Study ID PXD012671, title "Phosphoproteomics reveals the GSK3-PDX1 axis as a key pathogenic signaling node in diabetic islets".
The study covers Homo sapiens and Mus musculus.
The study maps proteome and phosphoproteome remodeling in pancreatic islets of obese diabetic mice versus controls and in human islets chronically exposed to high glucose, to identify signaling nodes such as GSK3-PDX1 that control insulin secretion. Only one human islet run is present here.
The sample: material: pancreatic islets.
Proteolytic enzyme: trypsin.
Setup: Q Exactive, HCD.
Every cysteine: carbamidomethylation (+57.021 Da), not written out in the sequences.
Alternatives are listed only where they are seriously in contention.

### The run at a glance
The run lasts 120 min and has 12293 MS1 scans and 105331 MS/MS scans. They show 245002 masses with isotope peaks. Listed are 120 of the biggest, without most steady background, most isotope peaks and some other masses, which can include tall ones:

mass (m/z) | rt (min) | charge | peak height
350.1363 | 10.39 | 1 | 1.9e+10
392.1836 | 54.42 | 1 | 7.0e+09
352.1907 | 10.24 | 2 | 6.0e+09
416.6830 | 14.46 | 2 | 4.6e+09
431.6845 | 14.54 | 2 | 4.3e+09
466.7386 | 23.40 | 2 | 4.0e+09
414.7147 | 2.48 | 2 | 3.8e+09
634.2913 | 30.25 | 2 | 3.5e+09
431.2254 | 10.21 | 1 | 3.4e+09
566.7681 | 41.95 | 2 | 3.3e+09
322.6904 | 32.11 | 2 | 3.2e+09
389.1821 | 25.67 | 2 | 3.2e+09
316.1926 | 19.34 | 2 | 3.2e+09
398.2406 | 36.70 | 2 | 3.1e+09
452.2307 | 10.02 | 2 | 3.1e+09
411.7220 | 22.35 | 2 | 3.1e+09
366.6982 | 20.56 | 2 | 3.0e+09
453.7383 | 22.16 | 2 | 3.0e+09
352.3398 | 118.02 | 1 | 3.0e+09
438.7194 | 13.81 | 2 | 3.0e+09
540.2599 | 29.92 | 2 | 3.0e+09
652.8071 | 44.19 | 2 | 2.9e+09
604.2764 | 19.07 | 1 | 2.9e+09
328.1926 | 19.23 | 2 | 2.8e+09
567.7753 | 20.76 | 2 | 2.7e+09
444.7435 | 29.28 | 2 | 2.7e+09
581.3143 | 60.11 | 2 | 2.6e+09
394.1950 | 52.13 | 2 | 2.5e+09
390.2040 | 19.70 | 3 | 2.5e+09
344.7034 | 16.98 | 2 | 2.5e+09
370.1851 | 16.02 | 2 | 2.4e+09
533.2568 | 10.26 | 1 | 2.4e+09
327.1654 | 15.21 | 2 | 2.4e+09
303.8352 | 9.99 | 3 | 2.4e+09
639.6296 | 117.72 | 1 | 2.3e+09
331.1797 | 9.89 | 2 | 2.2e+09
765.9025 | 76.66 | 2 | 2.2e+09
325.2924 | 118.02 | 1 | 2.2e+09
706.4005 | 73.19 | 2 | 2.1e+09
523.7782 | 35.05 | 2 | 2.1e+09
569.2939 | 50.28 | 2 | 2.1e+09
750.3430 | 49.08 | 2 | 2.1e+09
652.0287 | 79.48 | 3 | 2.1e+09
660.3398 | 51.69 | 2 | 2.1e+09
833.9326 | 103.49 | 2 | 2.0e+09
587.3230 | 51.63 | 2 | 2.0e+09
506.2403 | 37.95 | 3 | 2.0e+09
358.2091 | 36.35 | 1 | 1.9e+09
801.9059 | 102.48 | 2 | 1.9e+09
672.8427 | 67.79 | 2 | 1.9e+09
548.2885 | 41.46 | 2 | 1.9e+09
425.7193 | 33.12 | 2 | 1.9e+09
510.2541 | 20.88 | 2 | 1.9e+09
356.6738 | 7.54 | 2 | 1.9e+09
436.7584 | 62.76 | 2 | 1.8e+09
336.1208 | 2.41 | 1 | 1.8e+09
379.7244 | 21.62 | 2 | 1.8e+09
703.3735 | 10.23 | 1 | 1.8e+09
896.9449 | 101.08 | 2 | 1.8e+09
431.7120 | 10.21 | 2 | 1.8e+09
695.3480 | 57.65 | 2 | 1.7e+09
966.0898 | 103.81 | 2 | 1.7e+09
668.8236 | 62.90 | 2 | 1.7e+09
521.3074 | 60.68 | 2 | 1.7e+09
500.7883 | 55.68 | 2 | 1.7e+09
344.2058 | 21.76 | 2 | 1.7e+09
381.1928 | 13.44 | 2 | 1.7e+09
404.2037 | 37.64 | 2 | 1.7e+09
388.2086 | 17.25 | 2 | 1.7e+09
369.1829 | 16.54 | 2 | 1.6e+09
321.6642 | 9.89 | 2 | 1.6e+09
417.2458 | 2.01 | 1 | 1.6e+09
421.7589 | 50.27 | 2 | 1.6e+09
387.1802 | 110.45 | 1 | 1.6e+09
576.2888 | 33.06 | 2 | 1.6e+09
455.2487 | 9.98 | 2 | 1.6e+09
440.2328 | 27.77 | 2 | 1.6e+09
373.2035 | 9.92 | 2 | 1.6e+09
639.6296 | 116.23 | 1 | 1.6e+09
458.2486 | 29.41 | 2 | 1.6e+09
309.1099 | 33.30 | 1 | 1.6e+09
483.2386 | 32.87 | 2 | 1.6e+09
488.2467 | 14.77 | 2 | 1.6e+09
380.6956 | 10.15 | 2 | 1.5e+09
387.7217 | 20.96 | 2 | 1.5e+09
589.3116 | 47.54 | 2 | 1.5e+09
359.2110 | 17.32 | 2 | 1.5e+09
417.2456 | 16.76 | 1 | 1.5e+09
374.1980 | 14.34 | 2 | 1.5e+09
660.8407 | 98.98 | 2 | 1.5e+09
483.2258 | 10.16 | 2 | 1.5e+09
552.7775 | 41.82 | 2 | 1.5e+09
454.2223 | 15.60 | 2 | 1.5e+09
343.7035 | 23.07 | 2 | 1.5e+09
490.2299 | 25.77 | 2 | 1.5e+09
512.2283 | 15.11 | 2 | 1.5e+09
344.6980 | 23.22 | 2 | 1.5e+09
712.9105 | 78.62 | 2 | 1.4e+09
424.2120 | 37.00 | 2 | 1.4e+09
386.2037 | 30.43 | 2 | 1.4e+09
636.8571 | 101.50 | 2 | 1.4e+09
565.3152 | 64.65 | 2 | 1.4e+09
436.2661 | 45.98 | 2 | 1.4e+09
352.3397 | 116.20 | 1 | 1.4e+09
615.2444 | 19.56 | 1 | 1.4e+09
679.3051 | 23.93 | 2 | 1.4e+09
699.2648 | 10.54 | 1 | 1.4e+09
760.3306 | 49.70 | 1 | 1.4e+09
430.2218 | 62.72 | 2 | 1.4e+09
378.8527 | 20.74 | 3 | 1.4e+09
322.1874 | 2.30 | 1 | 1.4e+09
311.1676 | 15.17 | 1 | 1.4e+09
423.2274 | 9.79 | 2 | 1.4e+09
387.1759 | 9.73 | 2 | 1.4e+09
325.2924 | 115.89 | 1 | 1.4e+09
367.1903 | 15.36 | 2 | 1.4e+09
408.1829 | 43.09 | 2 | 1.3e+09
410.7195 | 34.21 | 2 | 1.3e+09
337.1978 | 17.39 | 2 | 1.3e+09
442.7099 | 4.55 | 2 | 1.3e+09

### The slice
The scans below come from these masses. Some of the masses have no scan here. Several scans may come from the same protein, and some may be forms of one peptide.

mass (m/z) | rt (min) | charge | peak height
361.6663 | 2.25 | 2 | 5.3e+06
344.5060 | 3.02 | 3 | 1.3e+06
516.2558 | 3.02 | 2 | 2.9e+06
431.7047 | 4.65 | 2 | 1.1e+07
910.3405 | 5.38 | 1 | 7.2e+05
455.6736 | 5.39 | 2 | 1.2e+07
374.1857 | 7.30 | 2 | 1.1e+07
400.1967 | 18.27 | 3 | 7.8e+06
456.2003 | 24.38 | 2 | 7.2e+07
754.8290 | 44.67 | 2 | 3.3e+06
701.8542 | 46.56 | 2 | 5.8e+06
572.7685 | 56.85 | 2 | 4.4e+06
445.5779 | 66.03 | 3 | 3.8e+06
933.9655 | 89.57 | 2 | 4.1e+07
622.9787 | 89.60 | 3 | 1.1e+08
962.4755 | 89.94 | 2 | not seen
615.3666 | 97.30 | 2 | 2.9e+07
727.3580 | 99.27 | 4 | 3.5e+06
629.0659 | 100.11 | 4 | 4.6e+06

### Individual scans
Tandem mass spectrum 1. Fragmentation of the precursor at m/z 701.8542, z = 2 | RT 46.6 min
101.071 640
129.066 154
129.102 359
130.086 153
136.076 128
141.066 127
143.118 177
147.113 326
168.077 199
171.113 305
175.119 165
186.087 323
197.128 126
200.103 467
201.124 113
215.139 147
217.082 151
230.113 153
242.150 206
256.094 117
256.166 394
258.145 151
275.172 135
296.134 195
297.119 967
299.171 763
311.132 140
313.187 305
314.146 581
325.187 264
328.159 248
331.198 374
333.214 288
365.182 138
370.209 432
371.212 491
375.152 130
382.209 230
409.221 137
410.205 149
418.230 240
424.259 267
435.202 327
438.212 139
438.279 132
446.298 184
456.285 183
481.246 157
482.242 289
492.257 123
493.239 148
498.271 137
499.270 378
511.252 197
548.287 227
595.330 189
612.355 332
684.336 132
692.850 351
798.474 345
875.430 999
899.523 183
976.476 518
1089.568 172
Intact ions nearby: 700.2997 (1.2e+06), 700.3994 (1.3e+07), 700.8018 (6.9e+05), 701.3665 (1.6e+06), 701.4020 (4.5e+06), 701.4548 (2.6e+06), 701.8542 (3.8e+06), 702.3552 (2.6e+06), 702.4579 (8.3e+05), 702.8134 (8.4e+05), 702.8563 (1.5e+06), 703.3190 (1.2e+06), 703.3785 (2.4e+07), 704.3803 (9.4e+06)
Assignments: y(7) 875.430; b(3)-NH3 297.119; int GQI 299.171; a(1) 101.071; b(3) 314.146; y(8) 976.476; y(1)-H2O 129.102; prec-H2O²⁺ 692.850; y(3) 435.202; y(1) 147.113; b(2) 186.087; y(4) 548.287; b(2)-H2O 168.077; b(5)-NH3 511.252; b(3)-H2O 296.134; y(9) 1089.568; y(1)-NH3 130.086; y(2)-NH3 258.145; b(4)-NH3 410.205; b(4)-H2O 409.221; y(2) 275.172
Proposed peptide: QGQITPTELCQK, 99%
Probably co-isolated: GTDTQTPAVLSPSK (2+, m/z 701.37): y(3) 331.198; b(4) 375.152; y(4) 418.230; y(8) 798.474; y(9) 899.523

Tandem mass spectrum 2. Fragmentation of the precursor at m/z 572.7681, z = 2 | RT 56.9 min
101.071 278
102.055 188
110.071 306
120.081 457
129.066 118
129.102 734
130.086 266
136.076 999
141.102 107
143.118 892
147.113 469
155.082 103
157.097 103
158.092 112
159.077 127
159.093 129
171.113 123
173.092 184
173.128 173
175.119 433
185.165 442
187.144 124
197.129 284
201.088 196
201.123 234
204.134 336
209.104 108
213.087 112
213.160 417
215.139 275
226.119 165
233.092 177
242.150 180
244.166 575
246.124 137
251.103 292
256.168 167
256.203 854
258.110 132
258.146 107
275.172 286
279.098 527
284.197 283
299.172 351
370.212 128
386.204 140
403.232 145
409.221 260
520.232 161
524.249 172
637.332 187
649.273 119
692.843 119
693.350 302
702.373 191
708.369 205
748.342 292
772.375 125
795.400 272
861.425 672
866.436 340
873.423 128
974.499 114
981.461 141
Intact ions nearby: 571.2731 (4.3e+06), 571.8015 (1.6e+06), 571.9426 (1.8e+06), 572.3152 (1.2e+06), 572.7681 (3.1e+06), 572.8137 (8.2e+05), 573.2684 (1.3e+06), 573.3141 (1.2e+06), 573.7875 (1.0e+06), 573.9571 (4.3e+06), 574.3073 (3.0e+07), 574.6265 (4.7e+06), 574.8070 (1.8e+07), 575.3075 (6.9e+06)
Assignments: Y immonium 136.076; b(2) 279.098; F immonium 120.081; y(1) 175.119; y(8) 866.436; a(2) 251.103; y(7) 795.400; y(3) 409.221; y(6) 708.369; y(5) 637.332; y(4) 524.249; y(9) 981.461; y(1)-NH3 158.092
Proposed peptide: YDASAIDFSR, 99%

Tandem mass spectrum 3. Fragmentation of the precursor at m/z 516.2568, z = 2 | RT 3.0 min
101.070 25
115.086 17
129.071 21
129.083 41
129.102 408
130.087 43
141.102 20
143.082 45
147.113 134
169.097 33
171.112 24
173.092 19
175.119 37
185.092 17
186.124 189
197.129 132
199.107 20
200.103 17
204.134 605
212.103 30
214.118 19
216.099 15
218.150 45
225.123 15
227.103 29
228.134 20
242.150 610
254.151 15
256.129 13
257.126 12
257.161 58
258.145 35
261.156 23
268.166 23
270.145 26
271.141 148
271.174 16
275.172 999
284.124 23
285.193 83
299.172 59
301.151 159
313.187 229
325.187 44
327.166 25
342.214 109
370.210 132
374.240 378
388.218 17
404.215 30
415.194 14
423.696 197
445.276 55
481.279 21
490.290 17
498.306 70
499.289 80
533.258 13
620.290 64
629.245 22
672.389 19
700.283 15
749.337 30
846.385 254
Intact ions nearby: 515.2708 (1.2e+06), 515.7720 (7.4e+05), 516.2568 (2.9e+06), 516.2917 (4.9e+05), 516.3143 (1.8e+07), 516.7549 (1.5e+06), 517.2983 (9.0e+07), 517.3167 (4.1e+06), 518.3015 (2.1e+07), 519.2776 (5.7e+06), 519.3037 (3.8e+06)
Assignments: y(1)-H2O 129.102; y(8) 846.385; y(8)²⁺ 423.696; b(2) 186.124; y(1) 147.113; y(6) 620.290; y(2) 218.150; y(1)-NH3 130.087; b(2)-NH3 169.097; y(4) 404.215; y(7) 749.337; y(5) 533.258
Proposed peptide: GKPESEGEAK, 95%

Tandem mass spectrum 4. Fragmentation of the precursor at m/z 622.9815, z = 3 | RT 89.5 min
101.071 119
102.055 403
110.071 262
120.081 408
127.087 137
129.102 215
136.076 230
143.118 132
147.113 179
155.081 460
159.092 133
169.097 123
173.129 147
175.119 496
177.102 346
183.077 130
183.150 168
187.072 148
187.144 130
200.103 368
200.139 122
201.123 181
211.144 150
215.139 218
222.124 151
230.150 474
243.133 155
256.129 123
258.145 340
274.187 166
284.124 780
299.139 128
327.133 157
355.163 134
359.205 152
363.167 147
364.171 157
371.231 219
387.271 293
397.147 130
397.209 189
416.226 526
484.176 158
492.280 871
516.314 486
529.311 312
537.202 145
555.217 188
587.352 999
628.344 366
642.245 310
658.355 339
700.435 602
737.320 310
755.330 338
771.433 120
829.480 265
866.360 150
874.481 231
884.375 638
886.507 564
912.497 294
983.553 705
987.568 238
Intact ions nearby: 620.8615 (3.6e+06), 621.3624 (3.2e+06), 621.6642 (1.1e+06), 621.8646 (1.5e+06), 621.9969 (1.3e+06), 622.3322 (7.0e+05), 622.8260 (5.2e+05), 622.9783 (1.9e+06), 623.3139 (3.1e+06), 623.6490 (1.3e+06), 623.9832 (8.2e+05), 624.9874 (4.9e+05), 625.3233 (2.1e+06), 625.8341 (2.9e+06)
Assignments: y(5) 587.352; y(9)²⁺ 492.280; int EPG 284.124; y(9) 983.553; b(9) 884.375; y(6) 700.435; y(8) 886.507; y(1) 175.119; y(4) 516.314; int PG 155.081; E immonium 102.055; b(8) 755.330; b(8)-H2O 737.320; b(7) 642.245; y(3) 387.271; y(7) 829.480; H immonium 110.071; int LE-CO 215.139; int LEPG 397.209; b(6) 555.217; int SL 201.123; y(2) 274.187; b(5) 484.176; int LE 243.133; b(9)-H2O 866.360; int GE 187.072; int SL-CO 173.129; b(6)-H2O 537.202; int PG-CO 127.087; b(4) 397.147
Proposed peptide: GSDHSASLEPGELAELVR, 99%

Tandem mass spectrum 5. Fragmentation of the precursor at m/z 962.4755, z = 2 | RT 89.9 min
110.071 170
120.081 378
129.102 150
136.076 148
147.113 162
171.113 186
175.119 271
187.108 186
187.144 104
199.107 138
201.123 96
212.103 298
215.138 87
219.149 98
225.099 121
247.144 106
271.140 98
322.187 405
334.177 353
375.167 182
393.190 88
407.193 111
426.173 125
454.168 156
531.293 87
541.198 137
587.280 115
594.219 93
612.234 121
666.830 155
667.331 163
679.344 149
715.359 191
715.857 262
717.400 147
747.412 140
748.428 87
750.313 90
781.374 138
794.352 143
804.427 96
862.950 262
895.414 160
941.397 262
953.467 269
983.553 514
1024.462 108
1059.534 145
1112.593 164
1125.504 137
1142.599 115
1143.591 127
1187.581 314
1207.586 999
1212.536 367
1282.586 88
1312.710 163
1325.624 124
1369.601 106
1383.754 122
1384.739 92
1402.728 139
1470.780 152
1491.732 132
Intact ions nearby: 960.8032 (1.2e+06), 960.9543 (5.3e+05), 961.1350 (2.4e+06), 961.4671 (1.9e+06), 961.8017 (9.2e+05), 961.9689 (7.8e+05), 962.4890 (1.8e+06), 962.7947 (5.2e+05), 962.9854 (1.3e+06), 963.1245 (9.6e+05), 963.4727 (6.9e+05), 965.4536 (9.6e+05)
Assignments: -
Proposed peptide: no confident match

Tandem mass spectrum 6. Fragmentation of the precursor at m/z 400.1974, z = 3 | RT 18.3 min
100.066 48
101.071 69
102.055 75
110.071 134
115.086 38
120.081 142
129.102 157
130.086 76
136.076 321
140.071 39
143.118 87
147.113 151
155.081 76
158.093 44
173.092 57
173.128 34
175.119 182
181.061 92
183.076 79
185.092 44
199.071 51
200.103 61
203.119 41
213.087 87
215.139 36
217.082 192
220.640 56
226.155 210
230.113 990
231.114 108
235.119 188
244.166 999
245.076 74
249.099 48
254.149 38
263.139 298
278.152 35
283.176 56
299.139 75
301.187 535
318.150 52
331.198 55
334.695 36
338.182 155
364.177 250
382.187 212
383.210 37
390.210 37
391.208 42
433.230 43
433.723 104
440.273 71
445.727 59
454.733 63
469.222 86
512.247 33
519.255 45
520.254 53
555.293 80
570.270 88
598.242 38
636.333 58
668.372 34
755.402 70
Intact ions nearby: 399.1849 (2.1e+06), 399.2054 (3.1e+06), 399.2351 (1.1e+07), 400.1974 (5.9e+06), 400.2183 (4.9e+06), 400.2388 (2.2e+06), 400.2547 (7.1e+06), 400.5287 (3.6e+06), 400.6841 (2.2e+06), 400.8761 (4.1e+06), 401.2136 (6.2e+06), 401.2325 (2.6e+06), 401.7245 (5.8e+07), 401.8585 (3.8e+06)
Assignments: y(2) 244.166; y(2)-H2O 226.155; a(2) 217.082; y(1)-H2O 129.102; int LSH 338.182; y(1) 147.113; H immonium 110.071; y(8)-NH3²⁺ 433.723; y(5) 555.293; y(1)-NH3 130.086; E immonium 102.055; b(2) 245.076; y(7) 755.402; Q immonium 101.071; y(3) 331.198; y(8)-H2O²⁺ 433.230; y(6)²⁺ 334.695; y(5)²⁺ 278.152; y(6) 668.372
Proposed peptide: DEAQSLSHSPK, 90%

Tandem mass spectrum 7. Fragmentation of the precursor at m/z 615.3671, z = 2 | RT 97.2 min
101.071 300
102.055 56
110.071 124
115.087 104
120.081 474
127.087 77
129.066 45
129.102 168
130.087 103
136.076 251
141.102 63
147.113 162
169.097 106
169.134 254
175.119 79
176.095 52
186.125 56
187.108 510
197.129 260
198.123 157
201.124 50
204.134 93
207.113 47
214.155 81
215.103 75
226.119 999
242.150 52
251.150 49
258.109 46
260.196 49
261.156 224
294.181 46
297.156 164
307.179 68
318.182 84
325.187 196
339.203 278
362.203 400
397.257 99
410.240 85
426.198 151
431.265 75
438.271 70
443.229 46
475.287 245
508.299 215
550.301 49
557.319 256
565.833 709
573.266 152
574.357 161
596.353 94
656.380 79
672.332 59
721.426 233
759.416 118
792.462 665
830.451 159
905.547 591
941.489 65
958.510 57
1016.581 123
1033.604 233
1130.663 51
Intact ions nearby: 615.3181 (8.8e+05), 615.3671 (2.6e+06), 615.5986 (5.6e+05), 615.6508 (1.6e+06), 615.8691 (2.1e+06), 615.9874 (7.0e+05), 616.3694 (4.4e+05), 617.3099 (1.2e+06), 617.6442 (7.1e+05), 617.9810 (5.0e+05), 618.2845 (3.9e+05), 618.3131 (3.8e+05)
Assignments: int PQ 226.119; y(11)²⁺ 565.833; y(8) 792.462; y(9) 905.547; y(2)-NH3 187.108; F immonium 120.081; y(4) 362.203; Q immonium 101.071; int PQI 339.203; b(2) 197.129; a(2) 169.134; y(5) 475.287; y(7) 721.426; y(10) 1033.604; y(3) 261.156; y(10)-H2O²⁺ 508.299; b(3) 325.187; y(1)-H2O 129.102; y(1) 147.113; y(6) 574.357; int PQ-CO 198.123; y(10)-NH3 1016.581; y(1)-NH3 130.087; y(2) 204.134; int PQIA 410.240; int AFV 318.182; int QI-CO 214.155; b(6) 656.380; int IAFV 431.265; b(4) 438.271; b(3)-H2O 307.179; y(2)-H2O 186.125; int QI 242.150; y(11) 1130.663
Proposed peptide: VPQIAFVITGGK, 99%

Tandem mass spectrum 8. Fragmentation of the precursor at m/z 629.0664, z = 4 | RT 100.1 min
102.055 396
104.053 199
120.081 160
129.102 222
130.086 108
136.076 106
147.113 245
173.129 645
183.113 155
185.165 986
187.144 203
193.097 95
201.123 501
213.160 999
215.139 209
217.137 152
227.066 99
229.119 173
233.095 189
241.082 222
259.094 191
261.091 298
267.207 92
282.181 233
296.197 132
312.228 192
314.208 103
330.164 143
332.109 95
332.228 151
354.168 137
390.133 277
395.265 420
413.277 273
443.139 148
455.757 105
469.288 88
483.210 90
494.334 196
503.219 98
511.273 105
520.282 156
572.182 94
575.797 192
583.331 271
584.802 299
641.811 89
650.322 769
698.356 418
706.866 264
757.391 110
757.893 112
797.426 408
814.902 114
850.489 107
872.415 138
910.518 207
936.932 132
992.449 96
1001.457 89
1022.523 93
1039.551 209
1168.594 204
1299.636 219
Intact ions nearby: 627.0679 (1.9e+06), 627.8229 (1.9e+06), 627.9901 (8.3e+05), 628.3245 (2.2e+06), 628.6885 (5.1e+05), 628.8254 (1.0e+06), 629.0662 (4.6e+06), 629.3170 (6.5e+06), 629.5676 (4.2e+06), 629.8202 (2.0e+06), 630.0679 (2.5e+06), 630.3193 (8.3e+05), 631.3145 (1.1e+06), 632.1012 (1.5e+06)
Assignments: b(2) 213.160; a(2) 185.165; y(11)²⁺ 650.322; int VT-CO 173.129; int VT 201.123; b(4)-H2O 395.265; y(6) 698.356; y(7) 797.426; E immonium 102.055; y(10)²⁺ 584.802; int ME 261.091; int MEE 390.133; b(4) 413.277; y(5) 583.331; y(12)²⁺ 706.866; y(1) 147.113; y(1)-H2O 129.102; int EE-H2O 241.082; y(11) 1299.636; int TI 215.139; y(9) 1039.551; y(8) 910.518; y(10) 1168.594; int TI-CO 187.144; M immonium 104.053; b(5)-H2O 494.334; b(3) 312.228; y(10)-H2O²⁺ 575.797; int EE 259.094; int ME-CO 233.095; int VE 229.119; y(9)²⁺ 520.282; int VT-H2O 183.113; y(3) 332.228; int TVE 330.164; y(15)²⁺ 872.415; y(16)²⁺ 936.932; int LVT-H2O 296.197; y(14)²⁺ 814.902; y(13)²⁺ iso1 757.893; y(13)²⁺ 757.391; y(1)-NH3 130.086; y(8)²⁺ 455.757; y(9)-H2O²⁺ 511.273; int LVT 314.208; int IMEE 503.219; y(17)-H2O²⁺ 992.449; int DDT 332.109; y(9)-NH3 1022.523; y(11)-NH3²⁺ 641.811; y(17)²⁺ 1001.457; y(4) 469.288
Proposed peptide: VLVTVEEDDTIMEELVDNHGKK, 99%

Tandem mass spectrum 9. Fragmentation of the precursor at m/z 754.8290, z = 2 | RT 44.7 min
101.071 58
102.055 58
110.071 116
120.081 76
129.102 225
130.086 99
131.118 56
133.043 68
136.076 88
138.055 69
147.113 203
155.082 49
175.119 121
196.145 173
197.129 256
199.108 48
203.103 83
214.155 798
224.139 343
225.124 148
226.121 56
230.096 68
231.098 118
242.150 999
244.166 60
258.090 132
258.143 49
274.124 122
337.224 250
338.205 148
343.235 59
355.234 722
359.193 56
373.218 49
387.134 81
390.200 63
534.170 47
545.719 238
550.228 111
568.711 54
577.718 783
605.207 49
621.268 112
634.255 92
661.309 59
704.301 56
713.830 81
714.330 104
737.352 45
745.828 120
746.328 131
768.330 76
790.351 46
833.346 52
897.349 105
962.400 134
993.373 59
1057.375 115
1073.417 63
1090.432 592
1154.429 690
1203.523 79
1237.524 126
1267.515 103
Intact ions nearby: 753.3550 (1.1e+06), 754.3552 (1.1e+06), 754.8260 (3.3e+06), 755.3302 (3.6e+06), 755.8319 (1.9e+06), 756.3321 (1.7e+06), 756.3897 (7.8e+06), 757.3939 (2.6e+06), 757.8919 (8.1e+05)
Assignments: b(2) 242.150; a(2) 214.155; y(9)²⁺ 577.718; b(3) 355.234; y(9) 1154.429; y(9)-CH4SO 1090.432; b(2)-H2O 224.139; b(3)-H2O 337.224; y(9)-CH4SO²⁺ 545.719; y(1)-H2O 129.102; y(1) 147.113; b(2)-NH3 225.124; b(3)-NH3 338.205; int PC 258.090; prec-H2O²⁺ iso1 746.328; prec-H2O²⁺ 745.828; y(8) 1057.375; y(5) 621.268; y(4) 550.228; y(7) 897.349; y(10) 1267.515; y(1)-NH3 130.086; y(10)²⁺ 634.255; int PCE 387.134; C(cam) immonium 133.043; int PC-CO 230.096; y(3) 390.200; y(8)-CH4SO 993.373; a(1) 101.071; E immonium 102.055; y(6)-CH4SO 704.301; y(9)-H2O²⁺ 568.711; y(7)-CH4SO 833.346; int PCEM(ox)A 605.207; y(2)-H2O 258.143; int PCEM(ox) 534.170
Proposed peptide: QLLPCEM(ox)ACNEK, 99%

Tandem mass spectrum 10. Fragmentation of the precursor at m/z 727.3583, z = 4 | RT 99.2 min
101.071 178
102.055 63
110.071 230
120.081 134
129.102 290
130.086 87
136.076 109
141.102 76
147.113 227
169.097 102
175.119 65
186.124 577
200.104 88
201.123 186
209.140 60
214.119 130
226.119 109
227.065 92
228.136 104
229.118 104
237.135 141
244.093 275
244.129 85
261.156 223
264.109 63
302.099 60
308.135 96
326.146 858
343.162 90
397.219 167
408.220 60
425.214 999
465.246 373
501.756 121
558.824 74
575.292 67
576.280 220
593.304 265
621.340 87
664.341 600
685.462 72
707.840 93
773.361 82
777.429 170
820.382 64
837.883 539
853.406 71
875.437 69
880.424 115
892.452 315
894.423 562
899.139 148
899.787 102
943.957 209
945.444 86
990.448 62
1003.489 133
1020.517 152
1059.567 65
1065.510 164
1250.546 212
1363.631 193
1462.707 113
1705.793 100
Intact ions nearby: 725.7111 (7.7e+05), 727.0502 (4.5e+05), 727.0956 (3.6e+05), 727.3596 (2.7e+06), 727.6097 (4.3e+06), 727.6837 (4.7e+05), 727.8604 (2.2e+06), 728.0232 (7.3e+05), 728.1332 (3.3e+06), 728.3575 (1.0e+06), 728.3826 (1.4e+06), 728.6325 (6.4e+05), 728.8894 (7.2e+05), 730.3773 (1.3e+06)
Assignments: b(4) 425.214; b(3) 326.146; y(6) 664.341; b(16)²⁺ 894.423; b(15)²⁺ 837.883; y(4) 465.246; y(8) 892.452; y(1)-H2O 129.102; int DQ 244.093; y(5) 593.304; H immonium 110.071; y(1) 147.113; y(2) 261.156; y(5)-NH3 576.280; b(17)²⁺ 943.957; int DL-CO 201.123; Q immonium 101.071; y(7) 777.429; a(4) 397.219; b(19)²⁺ 1065.510; y(9) 1020.517; int HV 237.135; F immonium 120.081; y(9)-NH3 1003.489; y(9)-H2O²⁺ 501.756; int DL 229.118; int QV 228.136; b(3)-H2O 308.135; b(13)²⁺ 707.840; int DQV 343.162; int AQ 200.104; y(1)-NH3 130.086; b(6) 621.340; y(2)-NH3 244.129; b(14)²⁺ 773.361; E immonium 102.055; int GED 302.099; int HV-CO 209.140
Proposed peptide: STHVPVGEDQVQHMELVQDLAQGFNK, 99%

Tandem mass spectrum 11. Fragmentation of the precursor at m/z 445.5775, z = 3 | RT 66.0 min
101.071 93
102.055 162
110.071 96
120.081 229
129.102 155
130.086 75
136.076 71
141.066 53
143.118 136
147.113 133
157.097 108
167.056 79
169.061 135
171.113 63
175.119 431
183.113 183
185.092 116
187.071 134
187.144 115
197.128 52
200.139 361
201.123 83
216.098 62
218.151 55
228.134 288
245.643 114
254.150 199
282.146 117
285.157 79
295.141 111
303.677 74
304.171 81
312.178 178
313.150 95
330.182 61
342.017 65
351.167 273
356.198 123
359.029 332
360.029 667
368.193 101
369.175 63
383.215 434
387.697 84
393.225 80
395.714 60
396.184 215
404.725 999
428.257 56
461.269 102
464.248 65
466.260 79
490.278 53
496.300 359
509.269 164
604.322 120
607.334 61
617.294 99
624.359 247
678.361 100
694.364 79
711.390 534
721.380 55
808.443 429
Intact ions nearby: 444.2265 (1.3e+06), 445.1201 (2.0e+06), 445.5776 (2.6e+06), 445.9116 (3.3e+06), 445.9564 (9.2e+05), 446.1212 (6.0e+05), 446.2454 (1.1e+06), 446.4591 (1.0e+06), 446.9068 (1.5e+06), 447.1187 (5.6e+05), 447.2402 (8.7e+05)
Assignments: y(7)²⁺ 404.725; y(6) 711.390; y(3) 383.215; y(1) 175.119; y(7) 808.443; int LN-CO 200.139; y(4) 496.300; int LN 228.134; y(5) 624.359; b(4)-H2O 396.184; y(2) 312.178; b(5)-H2O 509.269; a(1) 102.055; int GL-CO 143.118; b(2)-H2O 169.061; b(2) 187.071; y(6)²⁺ 356.198; b(3)-H2O 282.146; int PS 185.092; int PSQ-H2O 295.141; int PS-CO 157.097; y(8)²⁺ 461.269; H immonium 110.071; int PSQ 313.150; Q immonium 101.071; y(5)-NH3²⁺ 304.171; y(6)-NH3 694.364; int GLN 285.157; int GL 171.113; int SQ 216.098; y(5)-NH3 607.334
Proposed peptide: EGLNLPSQLAHR, 99%

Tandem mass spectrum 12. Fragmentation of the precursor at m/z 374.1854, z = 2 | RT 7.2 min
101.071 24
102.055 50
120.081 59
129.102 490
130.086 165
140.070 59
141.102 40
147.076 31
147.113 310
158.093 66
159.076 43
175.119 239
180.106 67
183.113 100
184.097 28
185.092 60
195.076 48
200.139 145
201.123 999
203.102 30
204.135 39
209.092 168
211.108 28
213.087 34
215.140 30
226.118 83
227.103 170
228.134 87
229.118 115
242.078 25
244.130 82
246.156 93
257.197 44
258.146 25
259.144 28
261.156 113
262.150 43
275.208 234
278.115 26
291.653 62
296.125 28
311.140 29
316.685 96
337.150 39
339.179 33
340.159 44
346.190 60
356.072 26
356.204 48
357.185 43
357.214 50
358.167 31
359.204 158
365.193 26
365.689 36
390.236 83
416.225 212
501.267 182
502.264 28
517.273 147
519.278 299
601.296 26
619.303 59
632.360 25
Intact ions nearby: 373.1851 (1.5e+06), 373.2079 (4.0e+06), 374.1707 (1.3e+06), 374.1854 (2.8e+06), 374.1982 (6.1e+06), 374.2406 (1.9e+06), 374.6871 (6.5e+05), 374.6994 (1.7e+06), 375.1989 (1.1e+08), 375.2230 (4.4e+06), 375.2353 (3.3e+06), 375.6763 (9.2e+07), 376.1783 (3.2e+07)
Assignments: y(1) 175.119; y(4) 416.225; y(3) 359.204; y(5) 517.273; y(1)-NH3 158.093; a(1) 102.055; y(2) 262.150; b(2)-H2O 213.087; a(2) 203.102; y(5)²⁺ 259.144; y(6)-NH3 601.296
Proposed peptide: ETTGPSR, 95%

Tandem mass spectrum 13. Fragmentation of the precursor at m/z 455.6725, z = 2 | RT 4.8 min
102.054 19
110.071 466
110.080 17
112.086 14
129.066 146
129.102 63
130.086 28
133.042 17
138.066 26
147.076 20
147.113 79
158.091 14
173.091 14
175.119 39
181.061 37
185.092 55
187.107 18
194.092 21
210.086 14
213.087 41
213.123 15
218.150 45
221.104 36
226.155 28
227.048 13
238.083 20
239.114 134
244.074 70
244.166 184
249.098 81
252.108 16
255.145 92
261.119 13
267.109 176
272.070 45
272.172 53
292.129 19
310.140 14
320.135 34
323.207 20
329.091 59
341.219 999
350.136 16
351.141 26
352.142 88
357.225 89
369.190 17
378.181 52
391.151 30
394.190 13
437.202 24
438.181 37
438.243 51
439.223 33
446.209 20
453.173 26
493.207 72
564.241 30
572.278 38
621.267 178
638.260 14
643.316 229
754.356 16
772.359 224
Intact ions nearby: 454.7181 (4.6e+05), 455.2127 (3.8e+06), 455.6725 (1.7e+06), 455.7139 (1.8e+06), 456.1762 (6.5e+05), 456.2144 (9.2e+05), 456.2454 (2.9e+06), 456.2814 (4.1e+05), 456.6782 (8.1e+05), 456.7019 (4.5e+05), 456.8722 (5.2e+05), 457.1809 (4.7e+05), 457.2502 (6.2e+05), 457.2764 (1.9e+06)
Assignments: y(6) 621.267; y(1) 147.113; y(4) 493.207; y(1)-H2O 129.102; b(3)-H2O 329.091; y(3) 378.181; b(2)-H2O 272.070; y(2) 218.150; y(7)²⁺ 391.151; y(5) 564.241; y(1)-NH3 130.086; a(1) 102.054; C(cam) immonium 133.042
Proposed peptide: ECGADCAK, 90%
Probably co-isolated: HEADANPR (2+, m/z 455.21): y(1) 175.119; b(2) 267.109; y(2) 272.172; b(4) 453.173; y(5) 572.278; y(6) 643.316; y(7) 772.359

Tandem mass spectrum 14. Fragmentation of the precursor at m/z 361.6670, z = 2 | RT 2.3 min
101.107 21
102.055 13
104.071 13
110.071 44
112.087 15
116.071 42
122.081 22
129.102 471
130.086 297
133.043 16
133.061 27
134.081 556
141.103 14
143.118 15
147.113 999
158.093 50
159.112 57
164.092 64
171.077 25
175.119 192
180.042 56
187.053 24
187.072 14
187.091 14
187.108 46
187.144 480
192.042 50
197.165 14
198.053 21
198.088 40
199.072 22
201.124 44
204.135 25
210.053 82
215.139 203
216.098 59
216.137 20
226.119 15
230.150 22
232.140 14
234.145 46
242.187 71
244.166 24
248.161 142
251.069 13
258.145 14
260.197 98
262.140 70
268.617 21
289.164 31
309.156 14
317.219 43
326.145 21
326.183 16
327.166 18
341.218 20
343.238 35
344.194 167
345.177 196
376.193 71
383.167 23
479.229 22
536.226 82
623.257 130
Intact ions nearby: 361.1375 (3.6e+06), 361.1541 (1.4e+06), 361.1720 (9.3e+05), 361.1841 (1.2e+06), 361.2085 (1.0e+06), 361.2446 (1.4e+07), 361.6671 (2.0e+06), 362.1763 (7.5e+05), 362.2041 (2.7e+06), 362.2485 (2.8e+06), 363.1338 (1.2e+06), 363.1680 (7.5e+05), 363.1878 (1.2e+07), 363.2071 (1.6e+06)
Assignments: y(1) 175.119; y(6) 623.257; y(5) 536.226; y(4) 376.193; a(2) 159.112; y(1)-NH3 158.093; b(2) 187.108; y(3) 289.164; y(5)²⁺ 268.617; C(cam) immonium 133.043; R-NH3 immonium 112.087; y(2) 232.140
Proposed peptide: VSCSGGR, 90%

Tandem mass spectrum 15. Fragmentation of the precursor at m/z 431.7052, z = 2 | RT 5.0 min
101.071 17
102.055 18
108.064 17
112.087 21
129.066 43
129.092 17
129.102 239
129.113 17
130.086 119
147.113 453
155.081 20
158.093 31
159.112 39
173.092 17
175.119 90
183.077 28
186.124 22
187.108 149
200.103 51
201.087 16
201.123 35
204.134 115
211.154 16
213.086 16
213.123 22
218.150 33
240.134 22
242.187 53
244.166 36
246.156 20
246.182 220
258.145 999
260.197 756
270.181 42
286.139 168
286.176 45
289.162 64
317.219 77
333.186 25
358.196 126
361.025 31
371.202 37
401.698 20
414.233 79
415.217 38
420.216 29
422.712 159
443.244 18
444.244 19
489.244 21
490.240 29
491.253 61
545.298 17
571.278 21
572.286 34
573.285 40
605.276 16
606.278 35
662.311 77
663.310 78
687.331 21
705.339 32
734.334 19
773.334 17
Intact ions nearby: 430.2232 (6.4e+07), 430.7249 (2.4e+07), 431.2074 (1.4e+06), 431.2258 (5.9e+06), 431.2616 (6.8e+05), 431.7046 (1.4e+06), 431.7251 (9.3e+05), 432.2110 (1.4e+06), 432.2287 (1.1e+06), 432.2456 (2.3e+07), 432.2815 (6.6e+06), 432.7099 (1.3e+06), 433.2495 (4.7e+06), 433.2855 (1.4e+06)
Assignments: y(1) 175.119; y(7) 663.310; y(5) 491.253; b(3) 200.103; b(2) 129.066; y(6) 606.278; y(1)-NH3 158.093; y(4) 420.216; y(3) 333.186; R-NH3 immonium 112.087; y(8) 734.334; a(2) 101.071; y(9)-H2O 773.334; R immonium 129.113
Proposed peptide: AGAGDASGTR, 90%

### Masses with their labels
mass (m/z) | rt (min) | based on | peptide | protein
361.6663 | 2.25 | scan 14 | VSCSGGR | COL6A3
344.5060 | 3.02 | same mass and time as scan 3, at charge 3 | GKPESEGEAK | TCEAL4
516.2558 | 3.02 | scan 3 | GKPESEGEAK | TCEAL4
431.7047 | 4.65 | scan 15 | AGAGDASGTR | HACD2
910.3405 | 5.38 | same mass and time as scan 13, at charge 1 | ECGADCAK | NANS
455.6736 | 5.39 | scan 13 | ECGADCAK | NANS
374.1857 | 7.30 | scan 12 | ETTGPSR | SLC30A7
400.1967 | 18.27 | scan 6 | DEAQSLSHSPK | PDZD8
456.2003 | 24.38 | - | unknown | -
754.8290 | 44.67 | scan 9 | QLLPCEM(ox)ACNEK | NANS
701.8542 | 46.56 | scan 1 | QGQITPTELCQK | QRSL1
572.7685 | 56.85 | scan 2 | YDASAIDFSR | ELF3
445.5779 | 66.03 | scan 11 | EGLNLPSQLAHR | RFC3
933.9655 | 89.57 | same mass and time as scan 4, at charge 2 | GSDHSASLEPGELAELVR | NANS
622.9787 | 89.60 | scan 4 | GSDHSASLEPGELAELVR | NANS
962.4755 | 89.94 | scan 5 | unknown | -
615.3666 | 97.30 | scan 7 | VPQIAFVITGGK | COL6A3
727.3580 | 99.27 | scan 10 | STHVPVGEDQVQHMELVQDLAQGFNK | WARS2
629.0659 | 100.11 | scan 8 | VLVTVEEDDTIMEELVDNHGKK | NANS

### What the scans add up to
- Scans 4, 8, 9 and 13: 4 peptides of N-acetylneuraminate-9-phosphate synthase (NANS, Q9NR45). These scans cover residues 45-52, 247-264, 279-290 and 335-356 of its 359 residues.
- Scans 7 and 14: 2 peptides of Collagen alpha-3(VI) chain (COL6A3, P12111). These scans cover residues 1743-1754 and 1875-1881 of its 3177 residues.